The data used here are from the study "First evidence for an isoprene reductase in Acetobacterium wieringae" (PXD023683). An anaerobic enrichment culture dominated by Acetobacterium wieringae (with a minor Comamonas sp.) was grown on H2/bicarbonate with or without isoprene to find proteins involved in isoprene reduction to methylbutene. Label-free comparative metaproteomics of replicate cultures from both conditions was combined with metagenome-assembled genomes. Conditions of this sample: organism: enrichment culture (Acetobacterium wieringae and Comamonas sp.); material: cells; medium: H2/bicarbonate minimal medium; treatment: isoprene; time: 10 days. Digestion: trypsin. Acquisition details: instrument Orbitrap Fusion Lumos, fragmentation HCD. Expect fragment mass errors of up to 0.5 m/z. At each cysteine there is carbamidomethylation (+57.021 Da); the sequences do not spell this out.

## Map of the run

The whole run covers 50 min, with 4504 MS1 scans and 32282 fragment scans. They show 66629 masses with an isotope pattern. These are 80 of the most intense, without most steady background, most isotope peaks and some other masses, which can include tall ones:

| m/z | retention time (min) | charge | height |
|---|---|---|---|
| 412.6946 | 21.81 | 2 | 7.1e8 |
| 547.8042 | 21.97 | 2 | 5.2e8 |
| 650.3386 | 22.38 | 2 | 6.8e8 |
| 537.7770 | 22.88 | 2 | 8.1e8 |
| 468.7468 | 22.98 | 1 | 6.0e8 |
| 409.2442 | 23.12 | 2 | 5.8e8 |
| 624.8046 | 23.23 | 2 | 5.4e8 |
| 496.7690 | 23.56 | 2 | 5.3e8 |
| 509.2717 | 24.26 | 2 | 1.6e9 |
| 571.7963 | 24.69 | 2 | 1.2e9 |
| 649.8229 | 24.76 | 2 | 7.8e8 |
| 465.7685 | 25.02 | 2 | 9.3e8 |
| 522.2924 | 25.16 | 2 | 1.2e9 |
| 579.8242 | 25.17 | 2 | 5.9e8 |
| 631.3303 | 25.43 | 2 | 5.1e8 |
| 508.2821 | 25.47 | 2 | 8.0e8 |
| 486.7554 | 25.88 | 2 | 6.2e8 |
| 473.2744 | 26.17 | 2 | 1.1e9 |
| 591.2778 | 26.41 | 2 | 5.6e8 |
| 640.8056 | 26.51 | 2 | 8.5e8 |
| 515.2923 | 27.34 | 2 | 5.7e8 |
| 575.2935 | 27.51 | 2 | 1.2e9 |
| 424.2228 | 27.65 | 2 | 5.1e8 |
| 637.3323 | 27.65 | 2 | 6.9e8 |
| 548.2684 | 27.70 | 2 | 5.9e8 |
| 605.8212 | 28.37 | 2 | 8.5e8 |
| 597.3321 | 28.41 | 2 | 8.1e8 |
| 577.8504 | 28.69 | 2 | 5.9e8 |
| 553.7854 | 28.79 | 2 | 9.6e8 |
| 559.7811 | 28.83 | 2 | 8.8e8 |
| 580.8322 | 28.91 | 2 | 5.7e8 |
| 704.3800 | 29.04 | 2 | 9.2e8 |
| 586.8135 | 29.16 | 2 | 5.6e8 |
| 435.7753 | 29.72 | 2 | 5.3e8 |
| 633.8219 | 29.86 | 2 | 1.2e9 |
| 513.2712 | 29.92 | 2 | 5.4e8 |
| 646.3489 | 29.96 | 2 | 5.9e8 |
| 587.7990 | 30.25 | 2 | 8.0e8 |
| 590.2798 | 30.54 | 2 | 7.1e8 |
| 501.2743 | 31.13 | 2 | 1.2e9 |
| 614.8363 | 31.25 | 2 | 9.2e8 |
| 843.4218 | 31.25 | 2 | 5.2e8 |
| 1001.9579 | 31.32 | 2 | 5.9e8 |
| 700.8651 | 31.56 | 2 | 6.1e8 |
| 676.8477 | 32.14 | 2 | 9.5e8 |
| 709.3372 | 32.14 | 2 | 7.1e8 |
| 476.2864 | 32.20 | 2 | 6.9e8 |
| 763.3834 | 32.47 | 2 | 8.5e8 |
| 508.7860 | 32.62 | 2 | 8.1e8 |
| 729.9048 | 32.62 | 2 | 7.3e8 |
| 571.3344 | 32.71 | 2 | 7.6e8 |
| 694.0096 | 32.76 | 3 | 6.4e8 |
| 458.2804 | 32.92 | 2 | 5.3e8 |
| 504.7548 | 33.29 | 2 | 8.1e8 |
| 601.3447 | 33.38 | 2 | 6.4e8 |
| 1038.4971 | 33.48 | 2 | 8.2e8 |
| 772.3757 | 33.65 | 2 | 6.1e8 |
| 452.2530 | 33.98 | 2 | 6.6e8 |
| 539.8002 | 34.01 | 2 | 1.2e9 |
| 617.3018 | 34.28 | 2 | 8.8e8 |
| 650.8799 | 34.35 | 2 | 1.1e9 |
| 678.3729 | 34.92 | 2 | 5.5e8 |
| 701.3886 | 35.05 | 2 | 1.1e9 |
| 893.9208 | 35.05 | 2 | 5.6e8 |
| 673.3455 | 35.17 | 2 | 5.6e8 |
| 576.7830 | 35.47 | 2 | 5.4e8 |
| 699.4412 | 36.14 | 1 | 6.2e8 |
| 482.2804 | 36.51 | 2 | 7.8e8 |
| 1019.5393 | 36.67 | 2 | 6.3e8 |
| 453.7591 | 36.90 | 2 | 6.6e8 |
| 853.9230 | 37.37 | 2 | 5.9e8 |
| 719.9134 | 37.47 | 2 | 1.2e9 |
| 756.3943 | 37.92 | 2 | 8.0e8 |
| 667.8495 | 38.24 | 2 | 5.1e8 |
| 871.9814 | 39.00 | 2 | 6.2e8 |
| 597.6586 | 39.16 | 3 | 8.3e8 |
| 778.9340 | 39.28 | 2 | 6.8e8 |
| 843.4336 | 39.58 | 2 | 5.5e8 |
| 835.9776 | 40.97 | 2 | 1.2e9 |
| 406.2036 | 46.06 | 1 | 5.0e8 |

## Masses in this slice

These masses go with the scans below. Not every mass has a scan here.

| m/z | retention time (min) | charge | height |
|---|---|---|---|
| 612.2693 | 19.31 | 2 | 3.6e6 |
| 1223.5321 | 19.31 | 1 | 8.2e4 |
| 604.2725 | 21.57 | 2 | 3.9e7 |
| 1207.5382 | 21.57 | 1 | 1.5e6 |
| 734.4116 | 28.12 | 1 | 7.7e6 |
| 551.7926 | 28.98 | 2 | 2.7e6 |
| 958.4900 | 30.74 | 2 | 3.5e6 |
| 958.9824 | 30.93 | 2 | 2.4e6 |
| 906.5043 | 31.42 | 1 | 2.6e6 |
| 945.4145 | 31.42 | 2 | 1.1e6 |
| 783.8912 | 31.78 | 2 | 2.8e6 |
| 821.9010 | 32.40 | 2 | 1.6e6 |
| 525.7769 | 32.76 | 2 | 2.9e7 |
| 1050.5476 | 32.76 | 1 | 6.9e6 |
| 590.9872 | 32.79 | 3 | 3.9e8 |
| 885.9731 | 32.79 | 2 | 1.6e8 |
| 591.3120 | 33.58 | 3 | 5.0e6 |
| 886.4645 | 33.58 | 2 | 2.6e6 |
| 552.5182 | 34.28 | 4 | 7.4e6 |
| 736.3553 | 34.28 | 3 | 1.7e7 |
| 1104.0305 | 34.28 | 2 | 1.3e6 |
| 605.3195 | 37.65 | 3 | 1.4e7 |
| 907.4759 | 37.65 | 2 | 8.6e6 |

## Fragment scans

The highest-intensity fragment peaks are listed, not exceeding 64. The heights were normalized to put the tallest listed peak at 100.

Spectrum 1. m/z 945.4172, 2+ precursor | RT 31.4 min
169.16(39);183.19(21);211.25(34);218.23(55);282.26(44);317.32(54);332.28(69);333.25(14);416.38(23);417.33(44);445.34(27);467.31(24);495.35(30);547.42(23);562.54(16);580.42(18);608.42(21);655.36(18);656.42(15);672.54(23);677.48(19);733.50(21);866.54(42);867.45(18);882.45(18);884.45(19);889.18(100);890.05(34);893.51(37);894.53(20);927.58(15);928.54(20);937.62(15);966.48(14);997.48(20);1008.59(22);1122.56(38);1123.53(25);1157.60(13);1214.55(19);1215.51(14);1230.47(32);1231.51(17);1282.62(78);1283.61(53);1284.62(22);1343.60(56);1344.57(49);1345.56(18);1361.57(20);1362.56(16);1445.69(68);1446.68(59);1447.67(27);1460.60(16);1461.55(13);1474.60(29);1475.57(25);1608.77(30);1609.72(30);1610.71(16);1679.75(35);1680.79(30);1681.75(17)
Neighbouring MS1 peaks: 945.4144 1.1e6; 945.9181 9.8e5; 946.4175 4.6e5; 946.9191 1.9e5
Assigned peaks: y2 +AK = 218.23, y3 +V = 317.32, y4 +V = 416.38, y5 +M = 547.42, y7 +GE = 733.50, y8 +C = 893.51, y9 +D = 1008.59, y10 +N = 1122.56, y11 +C = 1282.62, y12 +Y = 1445.69, y13 +Y = 1608.77, y14 +A = 1679.75, y15++ +P = 889.18, b2 +IP = 211.25, b3 +A = 282.26, b4 +Y = 445.34, b5 +Y = 608.42, b7 +CN = 882.45, b8 +D = 997.48, b9 +C = 1157.60, b10 +G = 1214.55, b11 +E = 1343.60, b12 +M = 1474.60, a2 = 183.19, a4 = 417.33, a5 = 580.42, y8 13C = 894.53, y10 13C = 1123.53, b10 13C = 1215.51, y11 13C = 1283.61, b11 13C = 1344.57, y12 13C = 1446.68, b12 13C = 1475.57, y13 13C = 1609.72, y14 13C = 1680.79
Rank 1: IPAYYCNDCGEMVVAK (confidence 99%)

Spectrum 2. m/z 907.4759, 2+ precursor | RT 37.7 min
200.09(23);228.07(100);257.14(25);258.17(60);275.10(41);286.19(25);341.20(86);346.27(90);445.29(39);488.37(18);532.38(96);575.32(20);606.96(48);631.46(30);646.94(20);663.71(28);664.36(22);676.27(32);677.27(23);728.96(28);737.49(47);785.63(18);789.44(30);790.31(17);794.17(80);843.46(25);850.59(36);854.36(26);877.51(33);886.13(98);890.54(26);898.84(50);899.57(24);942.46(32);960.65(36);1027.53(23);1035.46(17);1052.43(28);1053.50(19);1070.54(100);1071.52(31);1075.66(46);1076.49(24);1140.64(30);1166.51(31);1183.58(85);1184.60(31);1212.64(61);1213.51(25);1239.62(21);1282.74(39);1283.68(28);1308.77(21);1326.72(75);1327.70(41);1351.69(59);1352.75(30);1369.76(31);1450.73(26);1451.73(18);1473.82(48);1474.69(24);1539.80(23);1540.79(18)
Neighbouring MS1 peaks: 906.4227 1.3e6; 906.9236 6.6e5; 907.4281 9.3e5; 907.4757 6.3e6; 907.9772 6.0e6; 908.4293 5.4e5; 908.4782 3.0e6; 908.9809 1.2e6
Assigned peaks: y2 +QK = 275.10, y3 +A = 346.27, y4 +V = 445.29, y5 +S = 532.38, y6 +V = 631.46, y9 +SEI = 960.65, y10 +D = 1075.66, y11 +H = 1212.64, y11++ = 606.96, y12 +N = 1326.72, y13 +F = 1473.82, y13++ = 737.49, y14++ +L = 794.17, y15++ +I = 850.59, b2 +(carb)-AI = 228.07, b3 +L = 341.20, b4 +F = 488.37, b7 +NHD = 854.36, b9 +SE = 1070.54, b10 +I = 1183.58, b11 +V = 1282.74, b12 +S = 1369.76, b14 +VA = 1539.80, y2-H2O = 257.14, y12-H2O = 1308.77, b9-H2O = 1052.43, b12-H2O = 1351.69, b13-H2O = 1450.73, a2 = 200.09, p-H2O++ = 898.84, b9 13C = 1071.52, y10 13C = 1076.49, b10 13C = 1184.60, y11 13C = 1213.51, b11 13C = 1283.68, y12 13C = 1327.70, b12-H2O 13C = 1352.75, y13 13C = 1474.69, b14 13C = 1540.79
Rank 1: (carb)-AILFNHDSEIVSVAQK (confidence 80%); alternatively something else (confidence 20%)

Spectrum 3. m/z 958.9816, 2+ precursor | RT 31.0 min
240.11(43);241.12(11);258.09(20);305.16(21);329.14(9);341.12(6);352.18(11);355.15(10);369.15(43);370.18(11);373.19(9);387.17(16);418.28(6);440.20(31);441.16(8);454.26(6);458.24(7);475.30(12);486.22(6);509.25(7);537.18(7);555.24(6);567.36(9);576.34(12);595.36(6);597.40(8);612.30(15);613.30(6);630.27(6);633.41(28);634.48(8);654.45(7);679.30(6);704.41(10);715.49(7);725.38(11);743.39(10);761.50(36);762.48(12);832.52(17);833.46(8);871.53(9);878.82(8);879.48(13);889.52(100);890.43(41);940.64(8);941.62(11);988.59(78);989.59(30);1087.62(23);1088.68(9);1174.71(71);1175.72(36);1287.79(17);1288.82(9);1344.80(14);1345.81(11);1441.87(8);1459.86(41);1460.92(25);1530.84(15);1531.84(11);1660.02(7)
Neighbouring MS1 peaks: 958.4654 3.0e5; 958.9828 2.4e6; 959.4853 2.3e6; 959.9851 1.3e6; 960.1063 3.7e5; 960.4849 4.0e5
Assigned peaks: y3 +SAK = 305.16, y4 +I = 418.28, y5 +G = 475.30, y6 +T = 576.34, y7 +G = 633.41, y8 +A = 704.41, y9 +G = 761.50, y10 +A = 832.52, y11 +G = 889.52, y12 +V = 988.59, y13 +V = 1087.62, y14 +S = 1174.71, y15 +I = 1287.79, y16 +G = 1344.80, y17 +N(deam) = 1459.86, y18 +A = 1530.84, y19 +E = 1660.02, b2 +EQ = 258.09, b3 +E = 387.17, b4 +A = 458.24, b6 +N(deam)G = 630.27, b7 +I = 743.39, y11-H2O = 871.53, y17-H2O = 1441.87, b2-H2O = 240.11, b3-H2O = 369.15, b4-H2O = 440.20, b5-H2O = 555.24, b6-H2O = 612.30, b7-H2O = 725.38, a7 = 715.49, y7 13C = 634.48, y9 13C = 762.48, y10 13C = 833.46, y11 13C = 890.43, y12 13C = 989.59, y13 13C = 1088.68, y14 13C = 1175.72, y15 13C = 1288.82, y16 13C = 1345.81, y17 13C = 1460.92, y18 13C = 1531.84
Rank 1: EQEAN(deam)GISVVGAGAGTGISAK (confidence 98%)

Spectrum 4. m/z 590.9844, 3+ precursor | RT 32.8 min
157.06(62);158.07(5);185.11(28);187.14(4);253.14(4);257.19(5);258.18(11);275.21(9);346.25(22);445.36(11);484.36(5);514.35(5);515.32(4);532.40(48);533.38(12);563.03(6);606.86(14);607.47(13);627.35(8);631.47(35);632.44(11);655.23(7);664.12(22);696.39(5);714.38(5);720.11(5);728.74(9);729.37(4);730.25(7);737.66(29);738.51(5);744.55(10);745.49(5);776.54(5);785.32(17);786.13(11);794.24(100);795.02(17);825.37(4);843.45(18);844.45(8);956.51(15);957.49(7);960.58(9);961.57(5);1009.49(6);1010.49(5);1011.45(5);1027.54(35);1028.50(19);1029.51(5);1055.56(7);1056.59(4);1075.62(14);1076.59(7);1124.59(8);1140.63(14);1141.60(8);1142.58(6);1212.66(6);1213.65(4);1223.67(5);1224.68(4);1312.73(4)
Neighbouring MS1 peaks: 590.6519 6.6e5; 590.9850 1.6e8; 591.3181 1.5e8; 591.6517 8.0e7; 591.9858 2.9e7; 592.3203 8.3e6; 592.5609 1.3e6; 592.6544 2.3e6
Assigned peaks: y2 +QK = 275.21, y3 +A = 346.25, y5 +SV = 532.40, y6 +V = 631.47, y7 +I = 744.55, y9 +SE = 960.58, y10 +D = 1075.62, y11 +H = 1212.66, y11++ = 606.86, y13++ +FN = 737.66, y14++ +L = 794.24, b2 +AI = 185.11, b6 = 696.39, b9 +DSE = 1027.54, b10 +I = 1140.63, y2-H2O = 257.19, y2-NH3 = 258.18, b9-H2O = 1009.49, a2 = 157.06, y4 or b4 = 445.36, y12++ or b12++ = 664.12, y5 13C = 533.38, y6 13C = 632.44, y7 13C = 745.49, y9 13C = 961.57, b9 13C = 1028.50, y10 13C = 1076.59, b10 13C = 1141.60, y11 13C = 1213.65
Rank 1: AILFNHDSEIVSVAQK (confidence 99%)

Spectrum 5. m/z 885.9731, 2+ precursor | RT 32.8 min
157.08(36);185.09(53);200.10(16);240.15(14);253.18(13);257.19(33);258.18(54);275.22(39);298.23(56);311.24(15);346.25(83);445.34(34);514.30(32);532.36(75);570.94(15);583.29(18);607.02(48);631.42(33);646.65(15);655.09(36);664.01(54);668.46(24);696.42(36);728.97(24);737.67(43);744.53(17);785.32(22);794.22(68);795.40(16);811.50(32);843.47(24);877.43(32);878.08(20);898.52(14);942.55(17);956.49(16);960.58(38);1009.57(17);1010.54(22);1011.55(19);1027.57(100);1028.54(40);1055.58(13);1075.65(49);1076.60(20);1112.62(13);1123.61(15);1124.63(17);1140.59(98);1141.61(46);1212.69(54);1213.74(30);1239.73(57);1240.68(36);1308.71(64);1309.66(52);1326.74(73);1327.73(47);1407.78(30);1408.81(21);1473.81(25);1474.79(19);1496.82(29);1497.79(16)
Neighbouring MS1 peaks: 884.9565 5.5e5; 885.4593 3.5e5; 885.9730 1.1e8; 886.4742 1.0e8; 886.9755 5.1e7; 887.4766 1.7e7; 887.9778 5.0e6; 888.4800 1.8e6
Same neutral mass as scan 4, in a different charge state and at about the same time. The peaks in common include that scan's y6, y7, y9, y10, y11, y11++, y13++ and y14++.
Assigned peaks: y2 +QK = 275.22, y3 +A = 346.25, y5 +SV = 532.36, y6 +V = 631.42, y7 +I = 744.53, y9 +SE = 960.58, y10 +D = 1075.65, y11 +H = 1212.69, y11++ = 607.02, y12 +N = 1326.74, y13 +F = 1473.81, y13++ = 737.67, y14++ +L = 794.22, b2 +AI = 185.09, b3 +L = 298.23, b6 +FNH = 696.42, b7 +D = 811.50, b8 +S = 898.52, b9 +E = 1027.57, b10 +I = 1140.59, b10++ = 570.94, b11 +V = 1239.73, b14 +SVA = 1496.82, y2-H2O = 257.19, y9-H2O = 942.55, b9-H2O = 1009.57, b9-NH3 = 1010.54, b10-NH3 = 1123.61, b12-H2O = 1308.71, b13-H2O = 1407.78, a2 = 157.08, a6 = 668.46, a10 = 1112.62, y4 or b4 = 445.34, b9++ or y5-H2O = 514.30, y12++ or b12++ = 664.01, b9 13C = 1028.54, y10 13C = 1076.60, b10 13C = 1141.61, y11 13C = 1213.74, b11 13C = 1240.68, b12-H2O 13C = 1309.66, y12 13C = 1327.73, b13-H2O 13C = 1408.81, y13 13C = 1474.79, b14 13C = 1497.79
Rank 1: AILFNHDSEIVSVAQK (confidence 99%)

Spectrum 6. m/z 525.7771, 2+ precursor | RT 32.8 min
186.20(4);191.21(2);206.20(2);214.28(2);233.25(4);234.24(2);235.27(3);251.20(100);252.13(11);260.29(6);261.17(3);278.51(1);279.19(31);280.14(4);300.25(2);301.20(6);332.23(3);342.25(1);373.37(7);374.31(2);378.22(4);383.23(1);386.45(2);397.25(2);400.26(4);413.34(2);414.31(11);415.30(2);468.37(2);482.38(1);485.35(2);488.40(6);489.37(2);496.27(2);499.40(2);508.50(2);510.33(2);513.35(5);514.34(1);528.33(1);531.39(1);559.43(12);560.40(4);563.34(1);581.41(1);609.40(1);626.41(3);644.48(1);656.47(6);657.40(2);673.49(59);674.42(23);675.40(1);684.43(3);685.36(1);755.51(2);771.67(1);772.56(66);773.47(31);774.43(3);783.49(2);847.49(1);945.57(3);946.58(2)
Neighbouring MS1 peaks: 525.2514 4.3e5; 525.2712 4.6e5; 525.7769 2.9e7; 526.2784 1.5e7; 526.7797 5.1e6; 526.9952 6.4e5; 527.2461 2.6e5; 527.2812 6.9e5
Assigned peaks: y2 +LK = 260.29, y3 +L = 373.37, y4 +D = 488.40, y5 +A = 559.43, y6 +N = 673.49, y7 +V = 772.56, b2 +DY = 279.19, b3 +V = 378.22, y6-NH3 = 656.47, y7-NH3 = 755.51, a2 = 251.20, y3 13C = 374.31, y4 13C = 489.37, y5 13C = 560.40, y6-NH3 13C = 657.40, y6 13C = 674.42, y7 13C = 773.47
Rank 1: DYVNADLLK (confidence 99%)

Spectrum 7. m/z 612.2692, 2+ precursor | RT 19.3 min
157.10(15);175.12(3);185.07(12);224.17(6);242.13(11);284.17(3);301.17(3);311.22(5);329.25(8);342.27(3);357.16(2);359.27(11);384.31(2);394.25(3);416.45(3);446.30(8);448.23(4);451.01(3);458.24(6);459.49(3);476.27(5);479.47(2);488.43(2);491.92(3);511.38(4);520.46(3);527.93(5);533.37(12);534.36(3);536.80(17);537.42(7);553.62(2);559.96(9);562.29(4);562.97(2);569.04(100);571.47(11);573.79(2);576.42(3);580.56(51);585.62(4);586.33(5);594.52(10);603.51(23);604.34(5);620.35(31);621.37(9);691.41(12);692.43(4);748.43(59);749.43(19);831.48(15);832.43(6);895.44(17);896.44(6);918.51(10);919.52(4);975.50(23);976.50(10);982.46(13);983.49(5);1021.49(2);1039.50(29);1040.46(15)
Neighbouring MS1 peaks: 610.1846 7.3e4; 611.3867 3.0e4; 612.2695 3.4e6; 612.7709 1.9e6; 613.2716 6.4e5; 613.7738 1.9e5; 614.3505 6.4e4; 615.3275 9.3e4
Assigned peaks: y1 +R = 175.12, y3 +PS = 359.27, y4 +S = 446.30, y5 +S = 533.37, y6 +S = 620.35, y7 +A = 691.41, y8 +G = 748.43, y9 +M(ox) = 895.44, y10 +S = 982.46, y10++ = 491.92, y11 +G = 1039.50, y11++ = 520.46, y12++ +P = 569.04, b2 +SP = 185.07, b3 +G = 242.13, b4 +S = 329.25, b5 +M(ox) = 476.27, y3-NH3 = 342.27, y12-H2O++ = 559.96, b3-H2O = 224.17, b4-H2O = 311.22, b5-H2O = 458.24, b7-H2O = 586.33, a4 = 301.17, a2 or y1-H2O = 157.10, p-H2O++ = 603.51, y5 13C = 534.36, y6 13C = 621.37, y7 13C = 692.43, y8 13C = 749.43, y9 13C = 896.44, y10 13C = 983.49, y11 13C = 1040.46
Rank 1: SPGSM(ox)GASSSPSR (confidence 99%)

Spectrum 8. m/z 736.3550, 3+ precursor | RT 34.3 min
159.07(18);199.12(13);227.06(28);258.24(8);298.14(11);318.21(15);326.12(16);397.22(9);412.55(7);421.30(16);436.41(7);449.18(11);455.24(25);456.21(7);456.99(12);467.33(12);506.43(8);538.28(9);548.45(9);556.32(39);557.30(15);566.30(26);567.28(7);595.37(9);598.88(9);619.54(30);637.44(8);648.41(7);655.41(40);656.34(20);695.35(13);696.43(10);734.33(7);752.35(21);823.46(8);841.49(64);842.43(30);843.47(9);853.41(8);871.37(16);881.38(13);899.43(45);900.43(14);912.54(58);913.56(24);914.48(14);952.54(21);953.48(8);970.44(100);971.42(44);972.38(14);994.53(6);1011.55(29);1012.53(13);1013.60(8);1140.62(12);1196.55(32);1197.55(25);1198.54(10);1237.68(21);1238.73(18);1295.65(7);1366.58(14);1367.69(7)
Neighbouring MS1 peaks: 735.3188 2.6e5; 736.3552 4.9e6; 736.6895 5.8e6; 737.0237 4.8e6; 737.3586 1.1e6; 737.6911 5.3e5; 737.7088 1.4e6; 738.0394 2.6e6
Assigned peaks: y4 = 318.21, y5 +H = 455.24, y6 +T = 556.32, y7 +V = 655.41, y8 +W = 841.49, y8++ = 421.30, y9 +A = 912.54, y9++ = 456.99, y10 +V = 1011.55, y10++ = 506.43, y11 +E = 1140.62, y12 +P = 1237.68, y12++ = 619.54, b4 = 467.33, b5 +V = 566.30, b6 +E = 695.35, b7 +G = 752.35, b8 +F = 899.43, b9 +A = 970.44, b11 +PE = 1196.55, b11++ = 598.88, b12 +V = 1295.65, b12++ = 648.41, b13 +A = 1366.58, y7-H2O = 637.44, y8-H2O = 823.46, y10-NH3 = 994.53, b4-H2O = 449.18, b7-H2O = 734.33, b8-H2O = 881.38, b9-H2O = 952.54, y6-H2O or a5 = 538.28, y17++ or a8 = 871.37, W immonium = 159.07, y5 13C = 456.21, y6 13C = 557.30, b5 13C = 567.28, y7 13C = 656.34, y8 13C = 842.43, b8 13C = 900.43, y9 13C = 913.56, b9-H2O 13C = 953.48, b9 13C = 971.42, y10 13C = 1012.53, b11 13C = 1197.55, y12 13C = 1238.73, b13 13C = 1367.69
Rank 1: EAEHVEGFAPEVAWVTHGGGK (confidence 99%)

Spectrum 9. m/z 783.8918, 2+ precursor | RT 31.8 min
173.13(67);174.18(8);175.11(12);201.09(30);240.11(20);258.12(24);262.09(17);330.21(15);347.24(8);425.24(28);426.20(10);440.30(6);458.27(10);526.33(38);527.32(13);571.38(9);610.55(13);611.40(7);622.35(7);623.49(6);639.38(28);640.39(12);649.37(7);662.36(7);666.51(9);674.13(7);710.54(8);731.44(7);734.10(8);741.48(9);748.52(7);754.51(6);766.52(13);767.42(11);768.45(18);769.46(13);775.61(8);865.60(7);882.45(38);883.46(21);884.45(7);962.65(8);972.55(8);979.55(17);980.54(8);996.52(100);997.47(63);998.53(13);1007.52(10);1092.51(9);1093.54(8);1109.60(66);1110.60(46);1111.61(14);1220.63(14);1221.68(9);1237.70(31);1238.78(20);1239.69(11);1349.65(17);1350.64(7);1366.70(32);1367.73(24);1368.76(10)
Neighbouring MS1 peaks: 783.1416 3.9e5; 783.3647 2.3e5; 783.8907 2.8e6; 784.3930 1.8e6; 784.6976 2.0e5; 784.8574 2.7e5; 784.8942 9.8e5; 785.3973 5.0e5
Assigned peaks: y1 +R = 175.11, y2 +S = 262.09, y3 +Y = 425.24, y4 +T = 526.33, y5 +L = 639.38, y6 +E = 768.45, y7 +N = 882.45, y8 +N = 996.52, y9 +L = 1109.60, y10 +Q = 1237.70, y11 +E = 1366.70, b2 +SI = 201.09, b3 +E = 330.21, b4 +Q = 458.27, b5 +L = 571.38, y5-NH3 = 622.35, y8-NH3 = 979.55, y9-NH3 = 1092.51, y10-NH3 = 1220.63, y11-NH3 = 1349.65, y12-H2O++ = 731.44, b4-H2O = 440.30, a2 = 173.13, y3 13C = 426.20, y4 13C = 527.32, y5 13C = 640.39, y7 13C = 883.46, y8-NH3 13C = 980.54, y8 13C = 997.47, y9-NH3 13C = 1093.54, y9 13C = 1110.60, y10-NH3 13C = 1221.68, y10 13C = 1238.78, y11-NH3 13C = 1350.64, y11 13C = 1367.73
Rank 1: SIEQLNNELTYSR (confidence 99%)

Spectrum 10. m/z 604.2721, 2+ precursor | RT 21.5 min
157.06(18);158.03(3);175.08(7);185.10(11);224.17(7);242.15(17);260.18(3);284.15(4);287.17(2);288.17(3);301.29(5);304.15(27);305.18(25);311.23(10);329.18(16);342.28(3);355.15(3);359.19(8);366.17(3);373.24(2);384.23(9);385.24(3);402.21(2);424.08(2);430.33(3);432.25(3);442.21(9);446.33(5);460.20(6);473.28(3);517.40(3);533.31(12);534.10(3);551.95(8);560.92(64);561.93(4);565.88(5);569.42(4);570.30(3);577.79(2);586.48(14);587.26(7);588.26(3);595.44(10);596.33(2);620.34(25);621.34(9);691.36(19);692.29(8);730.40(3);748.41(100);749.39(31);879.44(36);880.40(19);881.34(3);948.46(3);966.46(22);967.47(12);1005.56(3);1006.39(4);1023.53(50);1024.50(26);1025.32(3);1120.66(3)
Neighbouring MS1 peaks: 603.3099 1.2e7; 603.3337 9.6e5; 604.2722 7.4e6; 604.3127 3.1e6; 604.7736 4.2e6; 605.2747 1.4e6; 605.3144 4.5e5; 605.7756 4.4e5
Compared with scan 7, this peptide measures about 15.99 Da lighter. Recurring here: scan 7's b4, y1, y3, y4, y5, y6, y7 and y8. Moved by the same mass, divided by the ion's charge: that scan's b5 to 460.20, y9 to 879.44, y10 to 966.46, y11 to 1023.53, y12++ to 560.92.
Assigned peaks: y1 +R = 175.08, y3 +PS = 359.19, y4 +S = 446.33, y5 +S = 533.31, y6 +S = 620.34, y7 +A = 691.36, y8 +G = 748.41, y9 +M = 879.44, y10 +S = 966.46, y11 +G = 1023.53, y12 +P = 1120.66, y12++ = 560.92, b2 +SP = 185.10, b3 +G = 242.15, b4 +S = 329.18, b5 +M = 460.20, b7 +GA = 588.26, y3-NH3 = 342.28, y8-H2O = 730.40, y10-H2O = 948.46, y11-NH3 = 1006.39, b3-H2O = 224.17, b5-H2O = 442.21, a4 = 301.29, a5 = 432.25, a2 or y1-H2O = 157.06, p-H2O++ = 595.44, y6 13C = 621.34, y7 13C = 692.29, y8 13C = 749.39, y9 13C = 880.40, y10 13C = 967.47, y11 13C = 1024.50
Rank 1: SPGSMGASSSPSR (confidence 99%)

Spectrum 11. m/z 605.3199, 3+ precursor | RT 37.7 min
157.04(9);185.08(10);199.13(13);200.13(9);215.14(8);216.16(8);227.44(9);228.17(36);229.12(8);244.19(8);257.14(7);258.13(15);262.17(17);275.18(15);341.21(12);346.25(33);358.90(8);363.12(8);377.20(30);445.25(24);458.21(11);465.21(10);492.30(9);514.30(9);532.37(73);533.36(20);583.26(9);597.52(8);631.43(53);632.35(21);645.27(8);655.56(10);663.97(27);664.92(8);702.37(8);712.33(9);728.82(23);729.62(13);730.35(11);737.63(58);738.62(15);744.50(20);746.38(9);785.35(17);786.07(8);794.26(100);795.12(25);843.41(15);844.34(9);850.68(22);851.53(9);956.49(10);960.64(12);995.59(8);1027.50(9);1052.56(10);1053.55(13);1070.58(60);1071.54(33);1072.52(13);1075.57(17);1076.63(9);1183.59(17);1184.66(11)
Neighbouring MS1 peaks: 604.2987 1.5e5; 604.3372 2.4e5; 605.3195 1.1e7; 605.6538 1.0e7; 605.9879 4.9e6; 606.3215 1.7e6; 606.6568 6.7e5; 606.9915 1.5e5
Relative to scan 5, the neutral mass is about 43.01 Da heavier. Recurring here: scan 5's y3, y5, y6, y7, y9, y10, y13++ and y14++. Moved by the same mass: scan 5's b2 to 228.17, b3 to 341.21, b9 to 1070.58, b10 to 1183.59.
Assigned peaks: y2 +QK = 275.18, y3 +A = 346.25, y4 +V = 445.25, y5 +S = 532.37, y6 +V = 631.43, y7 +I = 744.50, y9 +SE = 960.64, y10 +D = 1075.57, y12++ +NH = 663.97, y13++ +F = 737.63, y13+++ = 492.30, y14++ +L = 794.26, y15++ +I = 850.68, b2 +(carb)-AI = 228.17, b3 +L = 341.21, b9 = 1070.58, b10 +I = 1183.59, y2-H2O = 257.14, y2-NH3 = 258.13, y5-H2O = 514.30, b9-H2O = 1052.56, b9-NH3 = 1053.55, y5 13C = 533.36, y6 13C = 632.35, b9 13C = 1071.54, y10 13C = 1076.63, b10 13C = 1184.66
Rank 1: (carb)-AILFNHDSEIVSVAQK (confidence 85%); alternatively something else (confidence 15%)

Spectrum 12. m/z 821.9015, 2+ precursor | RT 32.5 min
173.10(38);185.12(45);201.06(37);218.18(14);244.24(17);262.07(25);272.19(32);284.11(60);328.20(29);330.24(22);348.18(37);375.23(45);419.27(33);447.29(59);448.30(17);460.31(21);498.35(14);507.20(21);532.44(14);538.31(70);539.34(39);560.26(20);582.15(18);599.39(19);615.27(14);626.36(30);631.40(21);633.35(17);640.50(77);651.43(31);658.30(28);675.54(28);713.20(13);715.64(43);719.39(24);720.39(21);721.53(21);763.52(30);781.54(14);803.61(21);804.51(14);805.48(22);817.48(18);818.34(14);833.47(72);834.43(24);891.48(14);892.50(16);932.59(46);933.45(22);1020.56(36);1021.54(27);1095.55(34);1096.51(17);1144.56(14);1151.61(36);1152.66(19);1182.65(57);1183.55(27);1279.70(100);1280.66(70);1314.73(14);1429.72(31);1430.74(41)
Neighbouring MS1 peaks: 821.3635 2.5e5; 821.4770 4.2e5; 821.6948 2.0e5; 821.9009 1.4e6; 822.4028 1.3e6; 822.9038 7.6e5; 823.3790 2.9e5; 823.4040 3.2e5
Assigned peaks: y2 +AK = 218.18, y4 +LE = 460.31, y7 +GSD = 719.39, y8 +N = 833.47, y9 +V = 932.59, y10 +Y = 1095.55, y11 +S = 1182.65, y12 +P = 1279.70, y12++ = 640.50, b2 +SL = 201.06, y3-NH3 = 330.24, y12-H2O++ = 631.40, a2 = 173.10, y8 13C = 834.43, y9 13C = 933.45, y10 13C = 1096.51, y12 13C = 1280.66
Rank 1: SLYPSYVNGSDLEAK (confidence 99%)

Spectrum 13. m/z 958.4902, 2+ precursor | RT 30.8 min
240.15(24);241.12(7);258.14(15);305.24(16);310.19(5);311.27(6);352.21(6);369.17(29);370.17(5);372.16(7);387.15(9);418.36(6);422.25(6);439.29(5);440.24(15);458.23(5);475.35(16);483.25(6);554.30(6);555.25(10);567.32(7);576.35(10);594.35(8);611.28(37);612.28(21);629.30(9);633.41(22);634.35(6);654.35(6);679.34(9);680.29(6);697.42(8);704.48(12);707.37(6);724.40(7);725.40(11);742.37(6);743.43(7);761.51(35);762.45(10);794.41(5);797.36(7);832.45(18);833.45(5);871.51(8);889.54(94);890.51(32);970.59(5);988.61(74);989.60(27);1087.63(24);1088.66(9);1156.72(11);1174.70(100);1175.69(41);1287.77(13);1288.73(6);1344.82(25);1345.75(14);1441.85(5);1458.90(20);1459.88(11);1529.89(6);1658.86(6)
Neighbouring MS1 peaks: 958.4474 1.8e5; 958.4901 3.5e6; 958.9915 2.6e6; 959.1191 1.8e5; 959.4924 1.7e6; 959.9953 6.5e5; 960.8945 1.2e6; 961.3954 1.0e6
Compared with scan 3, the neutral mass is about 0.98 Da lighter. The peaks in common include scan 3's y9, y10, y11, y12, y13, y14, y15 and y16.
Assigned peaks: y3 +SAK = 305.24, y4 +I = 418.36, y5 +G = 475.35, y6 +T = 576.35, y7 +G = 633.41, y8 +A = 704.48, y9 +G = 761.51, y10 +A = 832.45, y11 +G = 889.54, y12 +V = 988.61, y13 +V = 1087.63, y14 +S = 1174.70, y15 +I = 1287.77, y16 +G = 1344.82, y17 +N = 1458.90, y18 +A = 1529.89, y19 +E = 1658.86, b2 +EQ = 258.14, b3 +E = 387.15, b4 +A = 458.23, b6 +NG = 629.30, b7 +I = 742.37, y9-H2O = 743.43, y11-H2O = 871.51, y12-H2O = 970.59, y14-H2O = 1156.72, b2-H2O = 240.15, b3-H2O = 369.17, b4-H2O = 440.24, b5-H2O = 554.30, b5-NH3 = 555.25, b6-H2O = 611.28, b7-H2O = 724.40, b7-NH3 = 725.40, y7 13C = 634.35, y9 13C = 762.45, y10 13C = 833.45, y11 13C = 890.51, y12 13C = 989.60, y13 13C = 1088.66, y14 13C = 1175.69, y15 13C = 1288.73, y16 13C = 1345.75, y17 13C = 1459.88
Rank 1: EQEANGISVVGAGAGTGISAK (confidence 99%)

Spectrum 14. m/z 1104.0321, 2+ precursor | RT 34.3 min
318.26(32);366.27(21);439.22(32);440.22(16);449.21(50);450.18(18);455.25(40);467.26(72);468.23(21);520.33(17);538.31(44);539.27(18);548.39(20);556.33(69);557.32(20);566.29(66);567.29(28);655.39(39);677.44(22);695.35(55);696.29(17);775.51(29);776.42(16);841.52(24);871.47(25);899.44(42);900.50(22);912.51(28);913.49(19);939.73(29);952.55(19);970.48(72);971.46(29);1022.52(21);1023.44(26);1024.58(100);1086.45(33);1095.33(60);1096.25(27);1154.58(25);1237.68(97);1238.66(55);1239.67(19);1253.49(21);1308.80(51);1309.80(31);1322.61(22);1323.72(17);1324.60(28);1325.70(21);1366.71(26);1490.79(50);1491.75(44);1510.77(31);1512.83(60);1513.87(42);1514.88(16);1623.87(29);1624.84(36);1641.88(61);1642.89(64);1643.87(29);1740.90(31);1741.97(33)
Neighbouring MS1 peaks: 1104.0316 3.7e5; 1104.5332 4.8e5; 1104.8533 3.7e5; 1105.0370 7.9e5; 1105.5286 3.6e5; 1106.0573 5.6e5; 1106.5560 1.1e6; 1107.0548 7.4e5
The same neutral mass as scan 8, in a different charge state and at about the same time. The peaks in common include scan 8's b13, y4, y5, y6, y7, y8, y9 and y12.
Assigned peaks: y4 = 318.26, y5 +H = 455.25, y6 +T = 556.33, y7 +V = 655.39, y8 +W = 841.52, y9 +A = 912.51, y12 +PEV = 1237.68, y13 +A = 1308.80, y15 +GF = 1512.83, y16 +E = 1641.88, y17 +V = 1740.90, y18++ +H = 939.73, b4 = 467.26, b5 +V = 566.29, b6 +E = 695.35, b8 +GF = 899.44, b9 +A = 970.48, b13 = 1366.71, b4-H2O = 449.21, b5-H2O = 548.39, b6-H2O = 677.44, b9-H2O = 952.55, a4 = 439.22, a8 = 871.47, a5 or y6-H2O = 538.31, y16-H2O or a15 = 1623.87, p-H2O++ = 1095.33, b4-H2O 13C = 450.18, b4 13C = 468.23, y6 13C = 557.32, b5 13C = 567.29, b6 13C = 696.29, b8 13C = 900.50, y9 13C = 913.49, b9 13C = 971.46, y12 13C = 1238.66, y13 13C = 1309.80, y15 13C = 1513.87, y16 13C = 1642.89, y17 13C = 1741.97
Rank 1: EAEHVEGFAPEVAWVTHGGGK (confidence 99%)

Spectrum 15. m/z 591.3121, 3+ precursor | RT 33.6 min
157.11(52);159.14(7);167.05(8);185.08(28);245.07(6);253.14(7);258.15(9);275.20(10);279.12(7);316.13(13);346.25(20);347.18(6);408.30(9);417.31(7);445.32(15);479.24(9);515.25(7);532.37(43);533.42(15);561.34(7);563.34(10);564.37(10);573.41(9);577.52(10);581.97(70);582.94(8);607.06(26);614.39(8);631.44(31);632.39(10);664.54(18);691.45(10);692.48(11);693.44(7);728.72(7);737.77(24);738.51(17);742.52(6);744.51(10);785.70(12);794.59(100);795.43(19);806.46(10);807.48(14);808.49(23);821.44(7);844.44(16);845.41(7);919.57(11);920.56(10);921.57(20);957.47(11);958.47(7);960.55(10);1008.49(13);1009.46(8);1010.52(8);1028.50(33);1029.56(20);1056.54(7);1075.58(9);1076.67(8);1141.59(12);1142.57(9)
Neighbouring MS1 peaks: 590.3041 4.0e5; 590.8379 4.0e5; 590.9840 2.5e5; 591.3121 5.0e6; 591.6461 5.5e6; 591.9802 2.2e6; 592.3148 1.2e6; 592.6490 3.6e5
Relative to scan 5, this peptide measures about 0.98 Da heavier. Shared peaks include that scan's y5, y6, y7, y9, y10, y11++, y13++ and y14++.
Assigned peaks: y2 +QK = 275.20, y3 +A = 346.25, y5 +SV = 532.37, y6 +V = 631.44, y7 +I = 744.51, y9 +SE = 960.55, y10 +D = 1075.58, y11++ +H = 607.06, y13++ +FN(deam) = 737.77, y14++ +L = 794.59, b2 +AI = 185.08, b9 = 1028.50, b10 +I = 1141.59, y2-NH3 = 258.15, y6-NH3 = 614.39, a2 = 157.11, a4 = 417.31, y4 or b4 = 445.32, y12++ or b12++ = 664.54, y5 13C = 533.42, y6 13C = 632.39, b9 13C = 1029.56, y10 13C = 1076.67, b10 13C = 1142.57
Rank 1: AILFN(deam)HDSEIVSVAQK (confidence 95%)

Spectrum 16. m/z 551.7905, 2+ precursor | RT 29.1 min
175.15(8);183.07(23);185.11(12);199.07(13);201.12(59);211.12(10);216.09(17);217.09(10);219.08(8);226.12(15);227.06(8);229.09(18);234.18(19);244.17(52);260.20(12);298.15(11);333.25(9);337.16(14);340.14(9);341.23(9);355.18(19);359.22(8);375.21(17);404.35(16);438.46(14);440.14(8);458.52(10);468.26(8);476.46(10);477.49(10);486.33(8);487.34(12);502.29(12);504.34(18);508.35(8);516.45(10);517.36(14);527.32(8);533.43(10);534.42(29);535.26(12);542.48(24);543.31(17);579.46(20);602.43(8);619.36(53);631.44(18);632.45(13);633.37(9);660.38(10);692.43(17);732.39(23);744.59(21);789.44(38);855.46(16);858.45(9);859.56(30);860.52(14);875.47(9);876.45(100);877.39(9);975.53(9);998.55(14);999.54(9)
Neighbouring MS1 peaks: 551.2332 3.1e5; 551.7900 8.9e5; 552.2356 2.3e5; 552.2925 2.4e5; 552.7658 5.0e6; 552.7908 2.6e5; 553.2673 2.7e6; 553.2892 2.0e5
Assigned peaks: y2 +SK = 234.18, y3 +V = 333.25, y4 +A = 404.35, y5 +L = 517.36, y6 +N = 631.44, y7 +L = 744.59, y8 +D = 859.56, b2 +NE = 244.17, b3 +D = 359.22, b2-H2O = 226.12, b3-H2O = 341.23, a2 = 216.09, y8 13C = 860.52
Rank 1: NEDLNLAVSK (confidence 99%)

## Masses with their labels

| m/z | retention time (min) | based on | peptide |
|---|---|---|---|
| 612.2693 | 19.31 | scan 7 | SPGSM(ox)GASSSPSR |
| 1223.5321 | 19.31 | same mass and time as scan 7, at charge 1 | SPGSM(ox)GASSSPSR |
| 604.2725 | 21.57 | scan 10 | SPGSMGASSSPSR |
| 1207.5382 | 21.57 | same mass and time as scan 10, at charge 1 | SPGSMGASSSPSR |
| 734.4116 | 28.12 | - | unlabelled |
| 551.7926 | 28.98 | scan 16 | NEDLNLAVSK |
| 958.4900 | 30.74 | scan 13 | EQEANGISVVGAGAGTGISAK |
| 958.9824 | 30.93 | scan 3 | EQEAN(deam)GISVVGAGAGTGISAK |
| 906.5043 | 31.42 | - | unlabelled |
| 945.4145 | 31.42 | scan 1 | IPAYYCNDCGEMVVAK |
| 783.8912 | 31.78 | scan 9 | SIEQLNNELTYSR |
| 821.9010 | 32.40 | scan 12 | SLYPSYVNGSDLEAK |
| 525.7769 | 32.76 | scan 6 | DYVNADLLK |
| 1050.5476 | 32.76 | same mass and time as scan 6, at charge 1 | DYVNADLLK |
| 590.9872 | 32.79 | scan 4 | AILFNHDSEIVSVAQK |
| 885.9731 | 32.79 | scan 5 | AILFNHDSEIVSVAQK |
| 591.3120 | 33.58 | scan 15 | AILFN(deam)HDSEIVSVAQK |
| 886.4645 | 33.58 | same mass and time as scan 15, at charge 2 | AILFN(deam)HDSEIVSVAQK |
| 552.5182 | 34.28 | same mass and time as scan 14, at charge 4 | EAEHVEGFAPEVAWVTHGGGK |
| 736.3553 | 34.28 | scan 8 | EAEHVEGFAPEVAWVTHGGGK |
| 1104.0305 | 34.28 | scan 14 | EAEHVEGFAPEVAWVTHGGGK |
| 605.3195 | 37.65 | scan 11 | (carb)-AILFNHDSEIVSVAQK |
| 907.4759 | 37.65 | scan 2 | (carb)-AILFNHDSEIVSVAQK (uncertain) |